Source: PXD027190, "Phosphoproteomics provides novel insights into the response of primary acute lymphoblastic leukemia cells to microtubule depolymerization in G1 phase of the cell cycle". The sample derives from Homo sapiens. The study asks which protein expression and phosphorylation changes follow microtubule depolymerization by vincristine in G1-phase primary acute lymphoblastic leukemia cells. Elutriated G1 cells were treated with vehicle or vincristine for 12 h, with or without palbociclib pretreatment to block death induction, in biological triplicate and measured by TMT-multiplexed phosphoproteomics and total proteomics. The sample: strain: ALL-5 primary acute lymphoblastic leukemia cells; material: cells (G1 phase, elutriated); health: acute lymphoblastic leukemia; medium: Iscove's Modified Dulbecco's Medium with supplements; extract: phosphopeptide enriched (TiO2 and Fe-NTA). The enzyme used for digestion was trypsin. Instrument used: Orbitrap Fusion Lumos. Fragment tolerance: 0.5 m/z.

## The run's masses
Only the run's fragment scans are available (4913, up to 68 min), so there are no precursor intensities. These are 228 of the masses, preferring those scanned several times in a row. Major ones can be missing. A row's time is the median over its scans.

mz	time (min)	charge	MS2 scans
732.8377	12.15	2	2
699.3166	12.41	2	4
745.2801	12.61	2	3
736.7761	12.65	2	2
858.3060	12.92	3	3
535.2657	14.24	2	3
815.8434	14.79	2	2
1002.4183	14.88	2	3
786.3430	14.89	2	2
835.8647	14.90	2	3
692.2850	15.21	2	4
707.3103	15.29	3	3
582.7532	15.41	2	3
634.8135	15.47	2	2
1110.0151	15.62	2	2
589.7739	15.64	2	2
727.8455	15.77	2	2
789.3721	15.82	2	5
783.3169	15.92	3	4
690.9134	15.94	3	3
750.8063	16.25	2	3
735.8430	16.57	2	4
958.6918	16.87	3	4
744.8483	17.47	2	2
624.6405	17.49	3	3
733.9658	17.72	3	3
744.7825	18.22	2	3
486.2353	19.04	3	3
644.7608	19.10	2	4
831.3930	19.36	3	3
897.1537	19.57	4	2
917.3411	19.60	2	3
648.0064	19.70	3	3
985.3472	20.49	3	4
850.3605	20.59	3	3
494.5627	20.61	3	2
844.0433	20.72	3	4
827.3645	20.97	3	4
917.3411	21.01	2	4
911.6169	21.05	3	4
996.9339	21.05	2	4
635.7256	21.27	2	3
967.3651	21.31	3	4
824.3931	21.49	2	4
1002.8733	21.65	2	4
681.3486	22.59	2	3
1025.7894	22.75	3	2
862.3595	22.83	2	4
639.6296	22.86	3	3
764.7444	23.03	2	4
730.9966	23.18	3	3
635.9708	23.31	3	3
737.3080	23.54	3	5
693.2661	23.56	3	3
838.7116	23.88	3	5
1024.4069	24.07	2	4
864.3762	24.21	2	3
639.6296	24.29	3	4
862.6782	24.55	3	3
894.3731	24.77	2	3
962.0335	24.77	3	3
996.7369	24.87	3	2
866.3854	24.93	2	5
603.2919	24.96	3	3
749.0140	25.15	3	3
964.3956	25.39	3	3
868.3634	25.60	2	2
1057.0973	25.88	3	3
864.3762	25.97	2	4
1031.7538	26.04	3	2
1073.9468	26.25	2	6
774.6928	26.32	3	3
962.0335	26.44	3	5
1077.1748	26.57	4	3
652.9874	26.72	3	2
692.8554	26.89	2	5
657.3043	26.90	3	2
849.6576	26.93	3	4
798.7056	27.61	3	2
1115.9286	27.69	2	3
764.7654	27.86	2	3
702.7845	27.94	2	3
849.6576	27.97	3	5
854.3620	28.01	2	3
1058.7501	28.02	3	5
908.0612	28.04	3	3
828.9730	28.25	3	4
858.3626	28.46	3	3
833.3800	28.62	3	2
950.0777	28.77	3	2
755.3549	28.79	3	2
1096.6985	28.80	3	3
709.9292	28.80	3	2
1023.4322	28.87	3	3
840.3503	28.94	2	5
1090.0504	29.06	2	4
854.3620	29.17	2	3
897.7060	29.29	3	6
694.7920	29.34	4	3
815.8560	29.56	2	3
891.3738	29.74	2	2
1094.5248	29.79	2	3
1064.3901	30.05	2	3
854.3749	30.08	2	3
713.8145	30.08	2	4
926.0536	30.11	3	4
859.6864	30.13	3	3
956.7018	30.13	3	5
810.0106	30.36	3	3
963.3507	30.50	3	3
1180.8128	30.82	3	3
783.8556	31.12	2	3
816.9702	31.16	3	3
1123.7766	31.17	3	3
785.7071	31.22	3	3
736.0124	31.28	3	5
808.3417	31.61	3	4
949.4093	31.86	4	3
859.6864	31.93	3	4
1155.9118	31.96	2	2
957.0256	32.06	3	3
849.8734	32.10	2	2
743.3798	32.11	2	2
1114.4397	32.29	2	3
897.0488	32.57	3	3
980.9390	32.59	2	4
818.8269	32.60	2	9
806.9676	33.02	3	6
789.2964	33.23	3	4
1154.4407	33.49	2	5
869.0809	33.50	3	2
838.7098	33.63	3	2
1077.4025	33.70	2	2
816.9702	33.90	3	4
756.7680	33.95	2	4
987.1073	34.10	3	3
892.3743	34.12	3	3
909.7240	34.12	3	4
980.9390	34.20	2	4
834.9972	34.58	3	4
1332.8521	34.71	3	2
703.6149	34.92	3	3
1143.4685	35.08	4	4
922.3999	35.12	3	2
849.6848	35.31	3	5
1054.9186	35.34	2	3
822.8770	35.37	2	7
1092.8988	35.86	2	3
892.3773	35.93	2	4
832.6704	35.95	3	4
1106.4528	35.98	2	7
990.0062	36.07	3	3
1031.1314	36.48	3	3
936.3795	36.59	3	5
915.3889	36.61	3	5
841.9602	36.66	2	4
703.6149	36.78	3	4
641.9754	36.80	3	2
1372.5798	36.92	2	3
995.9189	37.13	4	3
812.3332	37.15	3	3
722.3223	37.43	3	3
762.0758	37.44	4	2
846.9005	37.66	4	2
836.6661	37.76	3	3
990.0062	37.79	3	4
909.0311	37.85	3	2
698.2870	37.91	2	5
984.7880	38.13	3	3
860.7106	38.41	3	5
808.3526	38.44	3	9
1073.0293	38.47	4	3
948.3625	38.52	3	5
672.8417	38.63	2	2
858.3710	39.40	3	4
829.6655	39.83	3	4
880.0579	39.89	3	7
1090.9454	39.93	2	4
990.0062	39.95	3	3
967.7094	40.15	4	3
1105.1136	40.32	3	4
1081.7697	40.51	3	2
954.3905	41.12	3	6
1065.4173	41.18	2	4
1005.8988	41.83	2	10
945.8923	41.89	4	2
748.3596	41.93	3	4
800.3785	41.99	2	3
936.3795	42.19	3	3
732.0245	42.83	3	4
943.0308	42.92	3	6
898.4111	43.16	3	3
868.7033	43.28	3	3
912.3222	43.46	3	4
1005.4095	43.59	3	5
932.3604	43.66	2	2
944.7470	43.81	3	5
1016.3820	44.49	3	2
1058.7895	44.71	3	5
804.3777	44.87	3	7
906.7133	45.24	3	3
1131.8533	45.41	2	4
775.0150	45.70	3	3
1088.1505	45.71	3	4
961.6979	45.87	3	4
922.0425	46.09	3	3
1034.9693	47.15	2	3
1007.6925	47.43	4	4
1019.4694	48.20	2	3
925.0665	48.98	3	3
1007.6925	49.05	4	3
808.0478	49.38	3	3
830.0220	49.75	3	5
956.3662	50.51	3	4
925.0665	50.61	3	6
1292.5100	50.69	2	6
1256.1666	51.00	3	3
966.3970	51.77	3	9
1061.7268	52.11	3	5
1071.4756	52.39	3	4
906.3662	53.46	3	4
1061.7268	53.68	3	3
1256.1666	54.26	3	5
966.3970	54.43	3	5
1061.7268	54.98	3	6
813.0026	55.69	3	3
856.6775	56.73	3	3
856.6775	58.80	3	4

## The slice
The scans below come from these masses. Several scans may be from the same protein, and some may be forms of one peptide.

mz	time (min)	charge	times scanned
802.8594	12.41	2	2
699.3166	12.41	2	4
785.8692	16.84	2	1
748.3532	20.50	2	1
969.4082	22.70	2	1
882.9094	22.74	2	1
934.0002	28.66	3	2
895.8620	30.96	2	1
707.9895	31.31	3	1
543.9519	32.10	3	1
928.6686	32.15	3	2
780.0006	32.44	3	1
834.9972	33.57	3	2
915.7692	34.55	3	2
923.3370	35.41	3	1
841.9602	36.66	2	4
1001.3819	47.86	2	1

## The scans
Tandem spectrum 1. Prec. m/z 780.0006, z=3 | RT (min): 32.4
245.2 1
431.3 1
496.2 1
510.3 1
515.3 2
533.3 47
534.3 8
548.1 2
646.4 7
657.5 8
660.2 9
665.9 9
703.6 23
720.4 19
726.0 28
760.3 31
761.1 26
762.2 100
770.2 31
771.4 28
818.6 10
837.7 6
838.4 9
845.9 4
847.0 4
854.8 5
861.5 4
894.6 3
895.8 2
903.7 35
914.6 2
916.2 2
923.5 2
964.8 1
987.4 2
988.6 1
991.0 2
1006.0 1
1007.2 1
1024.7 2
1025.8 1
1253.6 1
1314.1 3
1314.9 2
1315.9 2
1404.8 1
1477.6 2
Proposed peptide: [+229.1629]-SSSM[+15.9949]S[+79.9663]S[+79.9663]LTGAYASGIPSSSR
Confidence: 10%
Next best: [+229.1629]-SS[+79.9663]SM[+15.9949]S[+79.9663]SLTGAYASGIPSSSR 10%; [+229.1629]-SS[+79.9663]SM[+15.9949]SS[+79.9663]LTGAYASGIPSSSR 10%; [+229.1629]-SSS[+79.9663]M[+15.9949]SS[+79.9663]LTGAYASGIPSSSR 10%; anything else 60%
Same sequence; the site is what is uncertain.
Protein: Nuclear envelope pore membrane protein POM 121 (POM121, Q96HA1), if the peptide is right
Assignments for the first candidate:
y5	533.3
y6	646.4
y7	703.6
y9	861.5
y11^2	548.1
y13	1253.6
b10^2	657.5
b11	1477.6
b13^2	818.6
b15^2	903.7
b7-H3PO4	987.4
b12-H3PO4^2	726.0
b14-H2O^2	837.7
b15-H3PO4^2	854.8
b15-H2O^2	894.6
y5 13C	534.3
b7-H3PO4 13C	988.6

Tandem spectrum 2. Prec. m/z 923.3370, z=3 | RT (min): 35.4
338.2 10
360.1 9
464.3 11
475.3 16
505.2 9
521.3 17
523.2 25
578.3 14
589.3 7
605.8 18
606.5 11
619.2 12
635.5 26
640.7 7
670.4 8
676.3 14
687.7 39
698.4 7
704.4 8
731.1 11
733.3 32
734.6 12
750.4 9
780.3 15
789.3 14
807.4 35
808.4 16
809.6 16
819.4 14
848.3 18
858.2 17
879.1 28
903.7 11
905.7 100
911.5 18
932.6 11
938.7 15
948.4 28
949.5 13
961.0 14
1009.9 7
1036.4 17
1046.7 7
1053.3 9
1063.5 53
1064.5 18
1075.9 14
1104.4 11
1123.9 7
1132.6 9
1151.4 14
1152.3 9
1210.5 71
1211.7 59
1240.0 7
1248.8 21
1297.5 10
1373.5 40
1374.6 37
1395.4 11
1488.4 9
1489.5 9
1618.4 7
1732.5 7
Proposed peptide: [+229.1629]-GGMNDDEDFYDEDMGDGGGGS[+79.9663]YR
Confidence: 99%
Protein: Zinc finger CCCH domain-containing protein 4 (ZC3H4, Q9UPT8)
Assignments:
y2	338.2
y3	505.2
y5	619.2
y6	676.3
y7	733.3
y8	848.3
y10	1036.4
y11	1151.4
y12^2	640.7
y13	1395.4
y13^2	698.4
b3	475.3
b4	589.3
b5	704.4
b6	819.4
b7	948.4
b8	1063.5
b9	1210.5
b9^2	605.8
b10	1373.5
b12^2	809.6
b13	1732.5
b14^2	932.6
b15^2	961.0
b18^2	1075.9
b19^2	1104.4
b20^2	1132.6
y4-H3PO4	464.3
y5-H3PO4	521.3
y6-H3PO4	578.3
y8-H3PO4	750.4
y9-H3PO4	807.4
y14-H3PO4^2	731.1
b22-H3PO4^2	1248.8
b22^2 or y13-H3PO4	1297.5
y9-H3PO4 13C	808.4
b7 13C	949.5
b8 13C	1064.5
y11 13C	1152.3
b9 13C	1211.7
b10 13C	1374.6

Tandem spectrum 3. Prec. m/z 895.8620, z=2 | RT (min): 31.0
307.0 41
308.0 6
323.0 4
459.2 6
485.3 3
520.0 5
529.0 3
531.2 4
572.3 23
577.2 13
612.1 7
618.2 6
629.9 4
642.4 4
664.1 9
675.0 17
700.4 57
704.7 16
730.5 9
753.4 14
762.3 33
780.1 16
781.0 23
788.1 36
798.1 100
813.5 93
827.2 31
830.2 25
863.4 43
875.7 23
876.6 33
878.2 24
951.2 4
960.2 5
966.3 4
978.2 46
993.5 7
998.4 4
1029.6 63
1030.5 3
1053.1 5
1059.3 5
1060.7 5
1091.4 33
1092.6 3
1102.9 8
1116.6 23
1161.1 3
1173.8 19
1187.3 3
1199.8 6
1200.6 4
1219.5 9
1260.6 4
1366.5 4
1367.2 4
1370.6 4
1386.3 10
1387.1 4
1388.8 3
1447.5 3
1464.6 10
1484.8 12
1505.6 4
Proposed peptide: [+229.1629]-NDLQLSESGSDS[+79.9663]DD
Confidence: 98%
Protein: ELL-associated factor 2 (EAF2, Q96CJ1) (or a close relative)
Assignments:
y4	531.2
y5	618.2
y6	675.0
y7	762.3
y9	978.2
y10	1091.4
y11	1219.5
y13	1447.5
b2	459.2
b3	572.3
b4	700.4
b5	813.5
b7	1029.6
b8	1116.6
b9	1173.8
b10	1260.6
y6-H3PO4	577.2
y7-H3PO4	664.1
y9-H2O	960.2
y10-H3PO4	993.5
b7 13C	1030.5
y10 13C	1092.6

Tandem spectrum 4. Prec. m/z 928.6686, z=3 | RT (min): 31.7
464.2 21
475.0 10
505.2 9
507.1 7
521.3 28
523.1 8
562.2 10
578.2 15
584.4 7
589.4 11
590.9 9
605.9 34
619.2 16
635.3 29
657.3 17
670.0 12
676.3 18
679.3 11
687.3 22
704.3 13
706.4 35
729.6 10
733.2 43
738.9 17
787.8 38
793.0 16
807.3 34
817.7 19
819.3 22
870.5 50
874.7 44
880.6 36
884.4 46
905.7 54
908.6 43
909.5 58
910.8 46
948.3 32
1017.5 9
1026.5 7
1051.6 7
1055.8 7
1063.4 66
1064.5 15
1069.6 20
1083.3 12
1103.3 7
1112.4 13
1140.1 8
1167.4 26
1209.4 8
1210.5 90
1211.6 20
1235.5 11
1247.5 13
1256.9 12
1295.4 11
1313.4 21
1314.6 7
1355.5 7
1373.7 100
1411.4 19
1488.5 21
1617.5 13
Against scan 2, the neutral mass is about 15.99 Da heavier. The peaks in common include that scan's b8, b9, b9^2, b10, y3, y5, y6 and y7. Moved by the same mass, divided by the ion's charge: that scan's y11 to 1167.4, y13 to 1411.4, y13^2 to 706.4.
Proposed peptide: [+229.1629]-GGMNDDEDFYDEDM[+15.9949]GDGGGGS[+79.9663]YR
Confidence: 99%
Protein: Zinc finger CCCH domain-containing protein 4 (ZC3H4, Q9UPT8)
Assignments:
y3	505.2
y4	562.2
y5	619.2
y6	676.3
y7	733.2
y11	1167.4
y11^2	584.4
y13	1411.4
y13^2	706.4
y14^2	787.8
b4	589.4
b5	704.3
b6	819.3
b7	948.3
b8	1063.4
b9	1210.5
b9^2	605.9
b10	1373.7
b11	1488.5
b12	1617.5
b16^2	1026.5
b18^2	1083.3
y4-H3PO4	464.2
y5-H3PO4	521.3
y6-H3PO4	578.2
y7-H3PO4	635.3
y9-H3PO4	807.3
y13-H3PO4	1313.4
y13-H3PO4^2	657.3
y14-H3PO4^2	738.9
b10-H2O	1355.5
b16-H2O^2	1017.5
b22-H3PO4^2	1256.9
b3 or b7^2	475.0
b5-NH3 or b10^2	687.3
b8 13C	1064.5
b9 13C	1211.6
y13-H3PO4 13C	1314.6

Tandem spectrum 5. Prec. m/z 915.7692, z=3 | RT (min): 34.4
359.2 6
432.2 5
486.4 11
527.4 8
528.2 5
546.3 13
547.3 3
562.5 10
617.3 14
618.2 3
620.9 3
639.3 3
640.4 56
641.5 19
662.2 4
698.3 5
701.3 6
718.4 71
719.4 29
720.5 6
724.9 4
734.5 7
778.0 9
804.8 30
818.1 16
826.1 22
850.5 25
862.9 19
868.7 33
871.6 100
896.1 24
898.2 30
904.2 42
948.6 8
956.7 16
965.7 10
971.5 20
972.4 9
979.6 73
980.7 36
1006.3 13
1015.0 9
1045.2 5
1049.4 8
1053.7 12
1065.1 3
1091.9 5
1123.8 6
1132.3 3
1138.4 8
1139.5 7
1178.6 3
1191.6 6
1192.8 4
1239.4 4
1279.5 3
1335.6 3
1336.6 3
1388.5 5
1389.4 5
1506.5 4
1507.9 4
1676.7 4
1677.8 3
Proposed peptide: [+229.1629]-EPALPLEPDSGGNTS[+79.9663]PGVTANGEAR
Confidence: 98%
Protein: Rho guanine nucleotide exchange factor 2 (ARHGEF2, Q92974)
Assignments:
y4	432.2
y5	546.3
y6	617.3
y7	718.4
y10	971.5
y10^2	486.4
y11	1138.4
y15^2	734.5
y16^2	778.0
y19^2	948.6
y21^2	1053.7
b1	359.2
b3	527.4
b4	640.4
b6	850.5
b7	979.6
b9	1191.6
b14^2	804.8
b19^2	1065.1
y7-NH3	701.3
b18-H3PO4^2	965.7
y5 13C	547.3
y6 13C	618.2
b4 13C	641.5
y7 13C	719.4
y10 13C	972.4
b7 13C	980.7
y11 13C	1139.5

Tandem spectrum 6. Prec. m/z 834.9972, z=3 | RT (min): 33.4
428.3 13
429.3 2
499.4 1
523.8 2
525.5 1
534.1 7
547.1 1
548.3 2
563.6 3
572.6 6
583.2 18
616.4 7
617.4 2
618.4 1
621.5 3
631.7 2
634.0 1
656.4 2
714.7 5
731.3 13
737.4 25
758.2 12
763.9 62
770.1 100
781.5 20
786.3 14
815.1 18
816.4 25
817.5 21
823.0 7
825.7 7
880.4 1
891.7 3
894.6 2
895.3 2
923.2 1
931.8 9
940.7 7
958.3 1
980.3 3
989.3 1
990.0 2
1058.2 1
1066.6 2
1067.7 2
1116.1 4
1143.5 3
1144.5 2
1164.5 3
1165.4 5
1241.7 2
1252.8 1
Proposed peptide: unidentified

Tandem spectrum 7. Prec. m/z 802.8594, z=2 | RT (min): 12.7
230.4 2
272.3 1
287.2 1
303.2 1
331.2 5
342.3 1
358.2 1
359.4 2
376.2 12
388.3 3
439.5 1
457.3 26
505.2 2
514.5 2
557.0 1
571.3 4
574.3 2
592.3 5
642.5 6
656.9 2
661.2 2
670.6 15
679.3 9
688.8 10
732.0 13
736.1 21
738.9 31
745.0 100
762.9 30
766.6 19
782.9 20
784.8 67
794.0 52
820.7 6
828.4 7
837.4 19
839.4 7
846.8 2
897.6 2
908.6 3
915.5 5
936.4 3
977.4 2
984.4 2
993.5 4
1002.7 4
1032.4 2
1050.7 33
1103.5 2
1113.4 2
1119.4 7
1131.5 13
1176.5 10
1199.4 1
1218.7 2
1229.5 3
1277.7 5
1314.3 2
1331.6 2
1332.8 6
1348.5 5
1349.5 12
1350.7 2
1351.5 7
Proposed peptide: [+229.1629]-TGS[+79.9663]GGVASSSESNR
Confidence: 99%
Protein: Splicing factor 3A subunit 2 (SF3A2, Q15428)
Assignments:
y3	376.2
y4	505.2
y5	592.3
y6	679.3
y8	837.4
y9	936.4
y10	993.5
y11	1050.7
b1	331.2
b2	388.3
b7	839.4
b11	1229.5
y12-H3PO4	1119.4
y13-H3PO4	1176.5
b3-H3PO4	457.3
b4-H3PO4	514.5
b5-H3PO4	571.3
b8-H3PO4	828.4
b9-H3PO4	915.5
b10-H3PO4	1002.7
b11-H3PO4	1131.5
b12-H3PO4	1218.7
b13-H3PO4	1332.8
precursor-H2O^2	794.0

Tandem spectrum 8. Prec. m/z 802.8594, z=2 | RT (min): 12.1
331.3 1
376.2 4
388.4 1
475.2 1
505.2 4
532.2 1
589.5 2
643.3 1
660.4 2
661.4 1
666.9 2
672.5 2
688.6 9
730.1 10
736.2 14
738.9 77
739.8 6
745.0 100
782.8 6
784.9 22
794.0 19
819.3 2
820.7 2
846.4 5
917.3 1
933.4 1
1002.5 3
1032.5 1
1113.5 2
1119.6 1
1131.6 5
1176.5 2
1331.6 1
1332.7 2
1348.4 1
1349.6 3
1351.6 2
Proposed peptide: [+229.1629]-TGSGGVASSS[+79.9663]ESNR
Confidence: 90%
Protein: Splicing factor 3A subunit 2 (SF3A2, Q15428)
Assignments:
y3	376.2
y4	505.2
b5	589.5
b6	688.6
y6-H3PO4	661.4
y8-H3PO4	819.3
y11-H3PO4	1032.5
y12-H3PO4	1119.6
y13-H3PO4	1176.5
b10-H3PO4	1002.5
b11-H3PO4	1131.6
b13-H3PO4	1332.7
precursor-H2O^2	794.0

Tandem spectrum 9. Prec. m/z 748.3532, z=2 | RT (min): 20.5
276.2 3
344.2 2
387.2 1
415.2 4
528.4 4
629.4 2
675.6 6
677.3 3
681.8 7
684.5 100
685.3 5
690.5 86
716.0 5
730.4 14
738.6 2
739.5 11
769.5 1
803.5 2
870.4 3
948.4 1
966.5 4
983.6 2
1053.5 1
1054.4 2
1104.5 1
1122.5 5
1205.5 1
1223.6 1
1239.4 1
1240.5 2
Proposed peptide: [+229.1629]-NAITSSYSS[+79.9663]TR
Confidence: 90%
Next best: [+229.1629]-NAITSSYS[+79.9663]STR 5%
Same sequence; the site is what is uncertain.
Protein: Nuclear envelope pore membrane protein POM 121 (POM121, Q96HA1) (or a close relative)
Assignments for the first candidate:
y2	276.2
b1	344.2
b2	415.2
b3	528.4
b4	629.4
b6	803.5
b7	966.5
b8	1053.5
y7-H3PO4	769.5
y8-H3PO4	870.4
y9-H3PO4	983.6
y10-H3PO4	1054.4
b9-H3PO4	1122.5
b10-H3PO4	1223.6
precursor-H2O^2	739.5

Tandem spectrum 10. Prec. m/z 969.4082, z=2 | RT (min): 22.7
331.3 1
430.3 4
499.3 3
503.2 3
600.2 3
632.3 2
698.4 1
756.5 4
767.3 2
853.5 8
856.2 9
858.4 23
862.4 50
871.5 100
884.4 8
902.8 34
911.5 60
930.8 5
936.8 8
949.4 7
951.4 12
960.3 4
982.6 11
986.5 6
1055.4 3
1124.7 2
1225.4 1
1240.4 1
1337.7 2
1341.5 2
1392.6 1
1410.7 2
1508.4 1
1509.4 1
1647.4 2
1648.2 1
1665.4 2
Proposed peptide: [+229.1629]-TVS[+79.9663]TSS[+79.9663]QPEENVDR
Confidence: 55%
Next best: [+229.1629]-TVS[+79.9663]TS[+79.9663]SQPEENVDR 40%
Same sequence; the site is what is uncertain.
Protein: Tyrosine-protein kinase ABL2 (ABL2, P42684)
Assignments for the first candidate:
y4	503.2
y5	632.3
y7	858.4
y8	986.5
b1	331.3
b2	430.3
b4	698.4
y9-H3PO4	1055.4
y12-H3PO4	1410.7
b3-H3PO4	499.3
b4-H3PO4	600.2
b7-H3PO4	982.6
b10-H3PO4	1337.7
precursor-H2O^2	960.3

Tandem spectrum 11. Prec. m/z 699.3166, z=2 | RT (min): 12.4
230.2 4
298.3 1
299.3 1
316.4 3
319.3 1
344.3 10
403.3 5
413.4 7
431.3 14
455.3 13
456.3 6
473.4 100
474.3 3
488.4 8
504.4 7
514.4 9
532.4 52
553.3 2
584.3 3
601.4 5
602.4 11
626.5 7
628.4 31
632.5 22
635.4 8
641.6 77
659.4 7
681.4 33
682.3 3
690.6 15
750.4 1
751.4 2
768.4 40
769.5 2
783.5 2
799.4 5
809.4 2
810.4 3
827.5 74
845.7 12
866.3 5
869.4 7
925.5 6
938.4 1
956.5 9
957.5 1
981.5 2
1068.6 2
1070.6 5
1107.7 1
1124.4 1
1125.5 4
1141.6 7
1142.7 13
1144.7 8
Proposed peptide: [+229.1629]-NSTPS[+79.9663]EPGSGR
Confidence: 98%
Protein: Hepatoma-derived growth factor (HDGF, P51858)
Assignments:
y3	319.3
y5	473.4
y6	602.4
y8	866.3
b1	344.3
b2	431.3
b3	532.4
b6	925.5
y5-H2O	455.3
y6-H2O	584.3
y7-H2O	751.4
y8-H3PO4	768.4
y9-H3PO4	869.4
y10-H3PO4	956.5
b2-H2O	413.4
b3-H2O	514.4
b6-H3PO4	827.5
b8-H3PO4	981.5
b9-H3PO4	1068.6
b10-H3PO4	1125.5
a1	316.4
a2	403.3
a3	504.4
a4	601.4
precursor-H2O^2	690.6
y5 13C	474.3
y10-H3PO4 13C	957.5

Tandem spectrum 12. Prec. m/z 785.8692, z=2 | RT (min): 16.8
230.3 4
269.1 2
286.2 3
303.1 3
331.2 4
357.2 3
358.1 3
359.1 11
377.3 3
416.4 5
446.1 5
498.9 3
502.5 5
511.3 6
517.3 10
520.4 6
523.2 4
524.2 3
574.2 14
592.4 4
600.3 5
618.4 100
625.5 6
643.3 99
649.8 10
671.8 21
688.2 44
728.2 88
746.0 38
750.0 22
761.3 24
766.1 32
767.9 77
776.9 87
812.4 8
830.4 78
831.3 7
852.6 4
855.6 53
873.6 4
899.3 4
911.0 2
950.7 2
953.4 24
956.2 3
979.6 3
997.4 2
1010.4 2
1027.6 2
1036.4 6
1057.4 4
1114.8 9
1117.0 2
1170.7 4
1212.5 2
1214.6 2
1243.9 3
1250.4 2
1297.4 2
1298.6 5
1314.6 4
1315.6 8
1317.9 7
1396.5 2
Proposed peptide: [+229.1629]-ESQS[+79.9663]PDTTIQR
Confidence: 99%
Protein: Transportin-1 (TNPO1, Q92973)
Assignments:
y2	303.1
y4	517.3
y5	618.4
y7	830.4
y8	997.4
y10	1212.5
b1	359.1
b3	574.2
b6	953.4
b10	1396.5
y2-NH3	286.2
y5-H2O	600.3
y7-H2O	812.4
y8-H3PO4	899.3
y9-H3PO4	1027.6
b4-H3PO4	643.3
b7-H2O	1036.4
b8-H3PO4	1057.4
b10-H3PO4	1298.6
a1	331.2
precursor-H2O^2	776.9
y7 13C	831.3

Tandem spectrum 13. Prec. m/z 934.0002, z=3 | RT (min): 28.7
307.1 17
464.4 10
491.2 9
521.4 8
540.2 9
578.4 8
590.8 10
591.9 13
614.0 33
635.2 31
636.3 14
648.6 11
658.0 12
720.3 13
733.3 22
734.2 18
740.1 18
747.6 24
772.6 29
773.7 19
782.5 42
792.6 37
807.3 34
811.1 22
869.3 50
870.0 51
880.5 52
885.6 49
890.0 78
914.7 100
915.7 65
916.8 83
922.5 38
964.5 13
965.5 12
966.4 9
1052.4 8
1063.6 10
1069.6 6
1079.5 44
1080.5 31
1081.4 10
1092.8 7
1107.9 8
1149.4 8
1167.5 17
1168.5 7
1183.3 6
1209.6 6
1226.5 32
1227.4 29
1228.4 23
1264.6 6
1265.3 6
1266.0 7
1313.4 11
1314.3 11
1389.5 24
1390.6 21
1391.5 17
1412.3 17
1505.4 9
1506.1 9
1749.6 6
Relative to scan 4, this peptide measures about 15.99 Da heavier. Shared peaks include that scan's y7 and y11. Moved by the same mass, divided by the ion's charge: scan 4's b5 to 720.3, b7 to 964.5, b8 to 1079.5, b9 to 1226.5, b9^2 to 614.0.
Proposed peptide: [+229.1629]-GGM[+15.9949]NDDEDFYDEDM[+15.9949]GDGGGGS[+79.9663]YR
Confidence: 99%
Protein: Zinc finger CCCH domain-containing protein 4 (ZC3H4, Q9UPT8)
Assignments:
y7	733.3
y10	1052.4
y11	1167.5
y12^2	648.6
b3	491.2
b5	720.3
b7	964.5
b8	1079.5
b8^2	540.2
b9	1226.5
b9^2	614.0
b10	1389.5
y4-H3PO4	464.4
y5-H3PO4	521.4
y6-H3PO4	578.4
y7-H3PO4	635.2
y9-H3PO4	807.3
y11-H3PO4	1069.6
y11-H2O	1149.4
y16-H3PO4^2	870.0
b9-NH3	1209.6
b21-H3PO4^2	1183.3
b22-H3PO4^2	1264.6
b22^2 or y13-H3PO4	1313.4
y7-H3PO4 13C	636.3
b8 13C	1080.5
y11 13C	1168.5
b9 13C	1227.4
b10 13C	1390.6

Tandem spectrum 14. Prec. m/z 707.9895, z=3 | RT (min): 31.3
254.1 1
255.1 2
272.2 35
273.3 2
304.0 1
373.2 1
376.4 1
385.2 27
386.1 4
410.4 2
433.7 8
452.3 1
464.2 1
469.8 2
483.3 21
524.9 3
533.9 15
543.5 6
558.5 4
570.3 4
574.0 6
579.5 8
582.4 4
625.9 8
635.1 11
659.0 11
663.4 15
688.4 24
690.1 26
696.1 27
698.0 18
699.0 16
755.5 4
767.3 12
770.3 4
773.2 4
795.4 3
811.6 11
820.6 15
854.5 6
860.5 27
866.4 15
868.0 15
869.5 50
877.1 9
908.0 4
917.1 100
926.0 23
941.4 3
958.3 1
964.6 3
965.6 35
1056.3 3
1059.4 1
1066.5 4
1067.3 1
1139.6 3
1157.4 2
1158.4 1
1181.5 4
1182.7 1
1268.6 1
Proposed peptide: [+229.1629]-SFSEDAVTDSSGS[+79.9663]GTLPR
Confidence: 85%
Next best: [+229.1629]-SFSEDAVTDSS[+79.9663]GSGTLPR 10%
Same sequence; the site is what is uncertain.
Protein: Inverted formin-2 (INF2, Q27J81)
Assignments for the first candidate:
y2	272.2
y3	385.2
y7	767.3
y9	941.4
y10	1056.3
b5	795.4
b6	866.4
b6^2	433.7
b7^2	483.3
b8	1066.5
b8^2	533.9
b9	1181.5
b10	1268.6
b10^2	635.1
b15^2	869.5
y11-H3PO4	1059.4
y11-H2O	1139.6
y11-H2O^2	570.3
b9-H2O^2	582.4
b10-H2O^2	625.9
b12-H2O^2	698.0
b15-H3PO4^2	820.6
b15-H2O^2	860.5
b16-H3PO4^2	877.1
b16-H2O^2	917.1
b17-H2O^2 or b7	965.6
y3 13C	386.1
b8 13C	1067.3
b9 13C	1182.7

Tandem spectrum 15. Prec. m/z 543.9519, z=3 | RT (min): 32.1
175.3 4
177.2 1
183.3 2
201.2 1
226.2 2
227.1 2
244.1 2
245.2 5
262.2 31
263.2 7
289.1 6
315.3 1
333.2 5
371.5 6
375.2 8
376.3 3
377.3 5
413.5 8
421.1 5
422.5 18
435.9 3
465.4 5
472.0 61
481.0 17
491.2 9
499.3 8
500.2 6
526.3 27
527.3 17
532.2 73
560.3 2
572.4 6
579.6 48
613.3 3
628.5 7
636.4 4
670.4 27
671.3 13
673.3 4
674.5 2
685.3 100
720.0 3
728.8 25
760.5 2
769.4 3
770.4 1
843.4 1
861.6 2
Proposed peptide: [+229.1629]-TSAALSTVGS[+79.9663]AISR
Confidence: 95%
Protein: Tumor protein D54 (TPD52L2, O43399)
Assignments:
y1	175.3
y2	262.2
y3	375.2
y5	613.3
y6	670.4
y7	769.4
y8^2	435.9
b5	673.3
b6	760.5
b7	861.6
b8^2	481.0
b11^2	628.5
b12^2	685.3
b13^2	728.8
y6-H3PO4	572.4
b7-H2O^2	422.5
b8-H2O^2	472.0
b11-H3PO4^2	579.6
y6 13C	671.3
b5 13C	674.5
y7 13C	770.4

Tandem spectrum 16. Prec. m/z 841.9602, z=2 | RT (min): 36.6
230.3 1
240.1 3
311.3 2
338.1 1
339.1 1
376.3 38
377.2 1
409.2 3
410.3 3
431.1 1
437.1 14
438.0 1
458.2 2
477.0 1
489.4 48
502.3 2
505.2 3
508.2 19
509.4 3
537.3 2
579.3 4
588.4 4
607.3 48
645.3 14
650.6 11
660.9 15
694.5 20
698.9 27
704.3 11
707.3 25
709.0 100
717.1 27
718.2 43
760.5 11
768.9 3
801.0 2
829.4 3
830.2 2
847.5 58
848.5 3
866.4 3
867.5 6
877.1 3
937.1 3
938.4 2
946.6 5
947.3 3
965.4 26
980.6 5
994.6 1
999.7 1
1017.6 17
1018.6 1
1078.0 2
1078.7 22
Proposed peptide: unidentified

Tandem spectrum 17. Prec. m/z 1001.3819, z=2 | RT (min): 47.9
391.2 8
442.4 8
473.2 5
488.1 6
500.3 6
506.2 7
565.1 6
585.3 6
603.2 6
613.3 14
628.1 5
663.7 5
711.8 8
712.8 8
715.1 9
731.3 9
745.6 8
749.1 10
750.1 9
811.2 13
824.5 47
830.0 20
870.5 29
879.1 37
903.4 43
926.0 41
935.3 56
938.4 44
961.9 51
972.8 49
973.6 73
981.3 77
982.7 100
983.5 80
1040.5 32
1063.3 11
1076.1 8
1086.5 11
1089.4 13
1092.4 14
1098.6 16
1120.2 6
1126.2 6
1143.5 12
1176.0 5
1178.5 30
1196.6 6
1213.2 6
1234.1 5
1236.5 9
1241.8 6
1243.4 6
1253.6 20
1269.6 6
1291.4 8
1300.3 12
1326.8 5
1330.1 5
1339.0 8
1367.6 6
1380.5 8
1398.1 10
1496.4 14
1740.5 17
Proposed peptide: [+229.1629]-NSS[+79.9663]LLS[+79.9663]FDNEDENE
Confidence: 50%
Next best: [+229.1629]-NS[+79.9663]SLLS[+79.9663]FDNEDENE 45%
Same sequence; the site is what is uncertain.
Protein: Uncharacterized protein KIAA1143 (KIAA1143, Q96AT1)
Assignments for the first candidate:
y3	391.2
y4	506.2
y6	749.1
y9	1178.5
y10	1291.4
b5	824.5
b8	1253.6
b9	1367.6
b12	1740.5
y4-H2O	488.1
y6-H2O	731.3
b3-H3PO4	500.3
b4-H3PO4	613.3
b6-H2O	973.6
b7-H3PO4	1040.5
b8-NH3	1236.5
b9-H3PO4	1269.6

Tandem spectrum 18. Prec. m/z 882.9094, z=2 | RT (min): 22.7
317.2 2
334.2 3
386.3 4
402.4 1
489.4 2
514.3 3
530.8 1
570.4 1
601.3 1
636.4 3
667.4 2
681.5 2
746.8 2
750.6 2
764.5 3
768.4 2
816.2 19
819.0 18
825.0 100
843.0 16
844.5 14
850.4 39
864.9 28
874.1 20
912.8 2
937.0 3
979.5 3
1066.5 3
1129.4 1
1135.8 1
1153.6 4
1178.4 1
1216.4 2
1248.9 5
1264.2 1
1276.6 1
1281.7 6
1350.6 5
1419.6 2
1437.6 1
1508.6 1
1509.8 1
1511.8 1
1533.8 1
Proposed peptide: [+229.1629]-SS[+79.9663]QSSSQQFSGIGR
Confidence: 95%
Protein: Probable ATP-dependent RNA helicase DDX17 (DDX17, Q92841)
Assignments:
y5	489.4
y6	636.4
y7	764.5
y9	979.5
y10	1066.5
y11	1153.6
y12	1281.7
b1	317.2
b9	1276.6
y13-H3PO4	1350.6
b2-H3PO4	386.3
b3-H3PO4	514.3
b4-H3PO4	601.3
b5-H2O	768.4
precursor-H2O^2	874.1

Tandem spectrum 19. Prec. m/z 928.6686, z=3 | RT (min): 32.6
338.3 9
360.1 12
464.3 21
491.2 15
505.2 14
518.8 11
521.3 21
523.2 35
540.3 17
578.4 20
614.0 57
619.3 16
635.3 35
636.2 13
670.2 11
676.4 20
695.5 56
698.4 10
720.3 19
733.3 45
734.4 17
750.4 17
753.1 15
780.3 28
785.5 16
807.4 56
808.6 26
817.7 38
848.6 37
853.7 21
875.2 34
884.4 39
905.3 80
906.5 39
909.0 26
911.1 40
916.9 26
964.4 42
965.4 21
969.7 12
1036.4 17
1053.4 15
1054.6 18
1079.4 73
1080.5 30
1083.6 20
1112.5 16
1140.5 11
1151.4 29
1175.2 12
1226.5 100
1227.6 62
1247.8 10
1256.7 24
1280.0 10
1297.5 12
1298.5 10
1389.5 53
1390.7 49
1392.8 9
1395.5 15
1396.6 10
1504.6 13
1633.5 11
Same precursor as scan 4. A modification may sit on another residue here, which would move the fragments between the two sites. Recurring here: that scan's b18^2, y3, y5, y6 and y7.
Proposed peptide: [+229.1629]-GGM[+15.9949]NDDEDFYDEDMGDGGGGS[+79.9663]YR
Confidence: 99%
Protein: Zinc finger CCCH domain-containing protein 4 (ZC3H4, Q9UPT8)
Assignments:
y2	338.3
y3	505.2
y5	619.3
y6	676.4
y7	733.3
y9	905.3
y10	1036.4
y10^2	518.8
y11	1151.4
y13	1395.5
y13^2	698.4
y15^2	853.7
y16^2	911.1
b3	491.2
b5	720.3
b7	964.4
b8	1079.4
b8^2	540.3
b9	1226.5
b10	1389.5
b10^2	695.5
b11	1504.6
b11^2	753.1
b12^2	817.7
b13^2	875.2
b18^2	1083.6
b20^2	1140.5
y4-H3PO4	464.3
y5-H3PO4	521.3
y7-H3PO4	635.3
y8-H3PO4	750.4
y11-H3PO4	1053.4
y13-H3PO4	1297.5
b21-H3PO4^2	1175.2
b22-H3PO4^2	1256.7
y9-H3PO4 or a6	807.4
y7-H3PO4 13C	636.2
y7 13C	734.4
y9 13C	906.5
b7 13C	965.4
b8 13C	1080.5
b9 13C	1227.6
y13-H3PO4 13C	1298.5
y13 13C	1396.6

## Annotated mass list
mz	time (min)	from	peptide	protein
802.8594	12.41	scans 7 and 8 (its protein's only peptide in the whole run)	[+229.1629]-TGS[+79.9663]GGVASSSESNR	SF3A2 (rests on one peptide)
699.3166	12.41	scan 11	[+229.1629]-NSTPS[+79.9663]EPGSGR	HDGF
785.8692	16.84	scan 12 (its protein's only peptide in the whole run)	[+229.1629]-ESQS[+79.9663]PDTTIQR	TNPO1 (rests on one peptide)
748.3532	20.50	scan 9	[+229.1629]-NAITSSYSS[+79.9663]TR (site uncertain)	POM121 (or a close relative)
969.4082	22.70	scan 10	[+229.1629]-TVS[+79.9663]TSS[+79.9663]QPEENVDR (site uncertain)	ABL2
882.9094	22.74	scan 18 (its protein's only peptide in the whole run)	[+229.1629]-SS[+79.9663]QSSSQQFSGIGR	DDX17 (rests on one peptide)
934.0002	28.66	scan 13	[+229.1629]-GGM[+15.9949]NDDEDFYDEDM[+15.9949]GDGGGGS[+79.9663]YR	ZC3H4
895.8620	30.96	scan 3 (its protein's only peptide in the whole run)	[+229.1629]-NDLQLSESGSDS[+79.9663]DD	EAF2 (or a close relative) (rests on one peptide)
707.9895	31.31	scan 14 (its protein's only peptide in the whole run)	[+229.1629]-SFSEDAVTDSSGS[+79.9663]GTLPR (site uncertain)	INF2 (rests on one peptide)
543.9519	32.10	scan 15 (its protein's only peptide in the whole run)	[+229.1629]-TSAALSTVGS[+79.9663]AISR	TPD52L2 (rests on one peptide)
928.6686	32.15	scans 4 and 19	[+229.1629]-GGM[+15.9949]NDDEDFYDEDMGDGGGGS[+79.9663]YR	ZC3H4
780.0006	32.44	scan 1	[+229.1629]-SSSM[+15.9949]S[+79.9663]S[+79.9663]LTGAYASGIPSSSR (only a guess)	POM121, if the peptide is right
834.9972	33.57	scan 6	unknown	-
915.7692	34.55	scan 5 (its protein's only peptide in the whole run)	[+229.1629]-EPALPLEPDSGGNTS[+79.9663]PGVTANGEAR	ARHGEF2 (rests on one peptide)
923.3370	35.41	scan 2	[+229.1629]-GGMNDDEDFYDEDMGDGGGGS[+79.9663]YR	ZC3H4
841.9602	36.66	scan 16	unknown	-
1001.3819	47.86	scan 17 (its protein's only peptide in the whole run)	[+229.1629]-NSS[+79.9663]LLS[+79.9663]FDNEDENE (site uncertain)	KIAA1143 (rests on one peptide)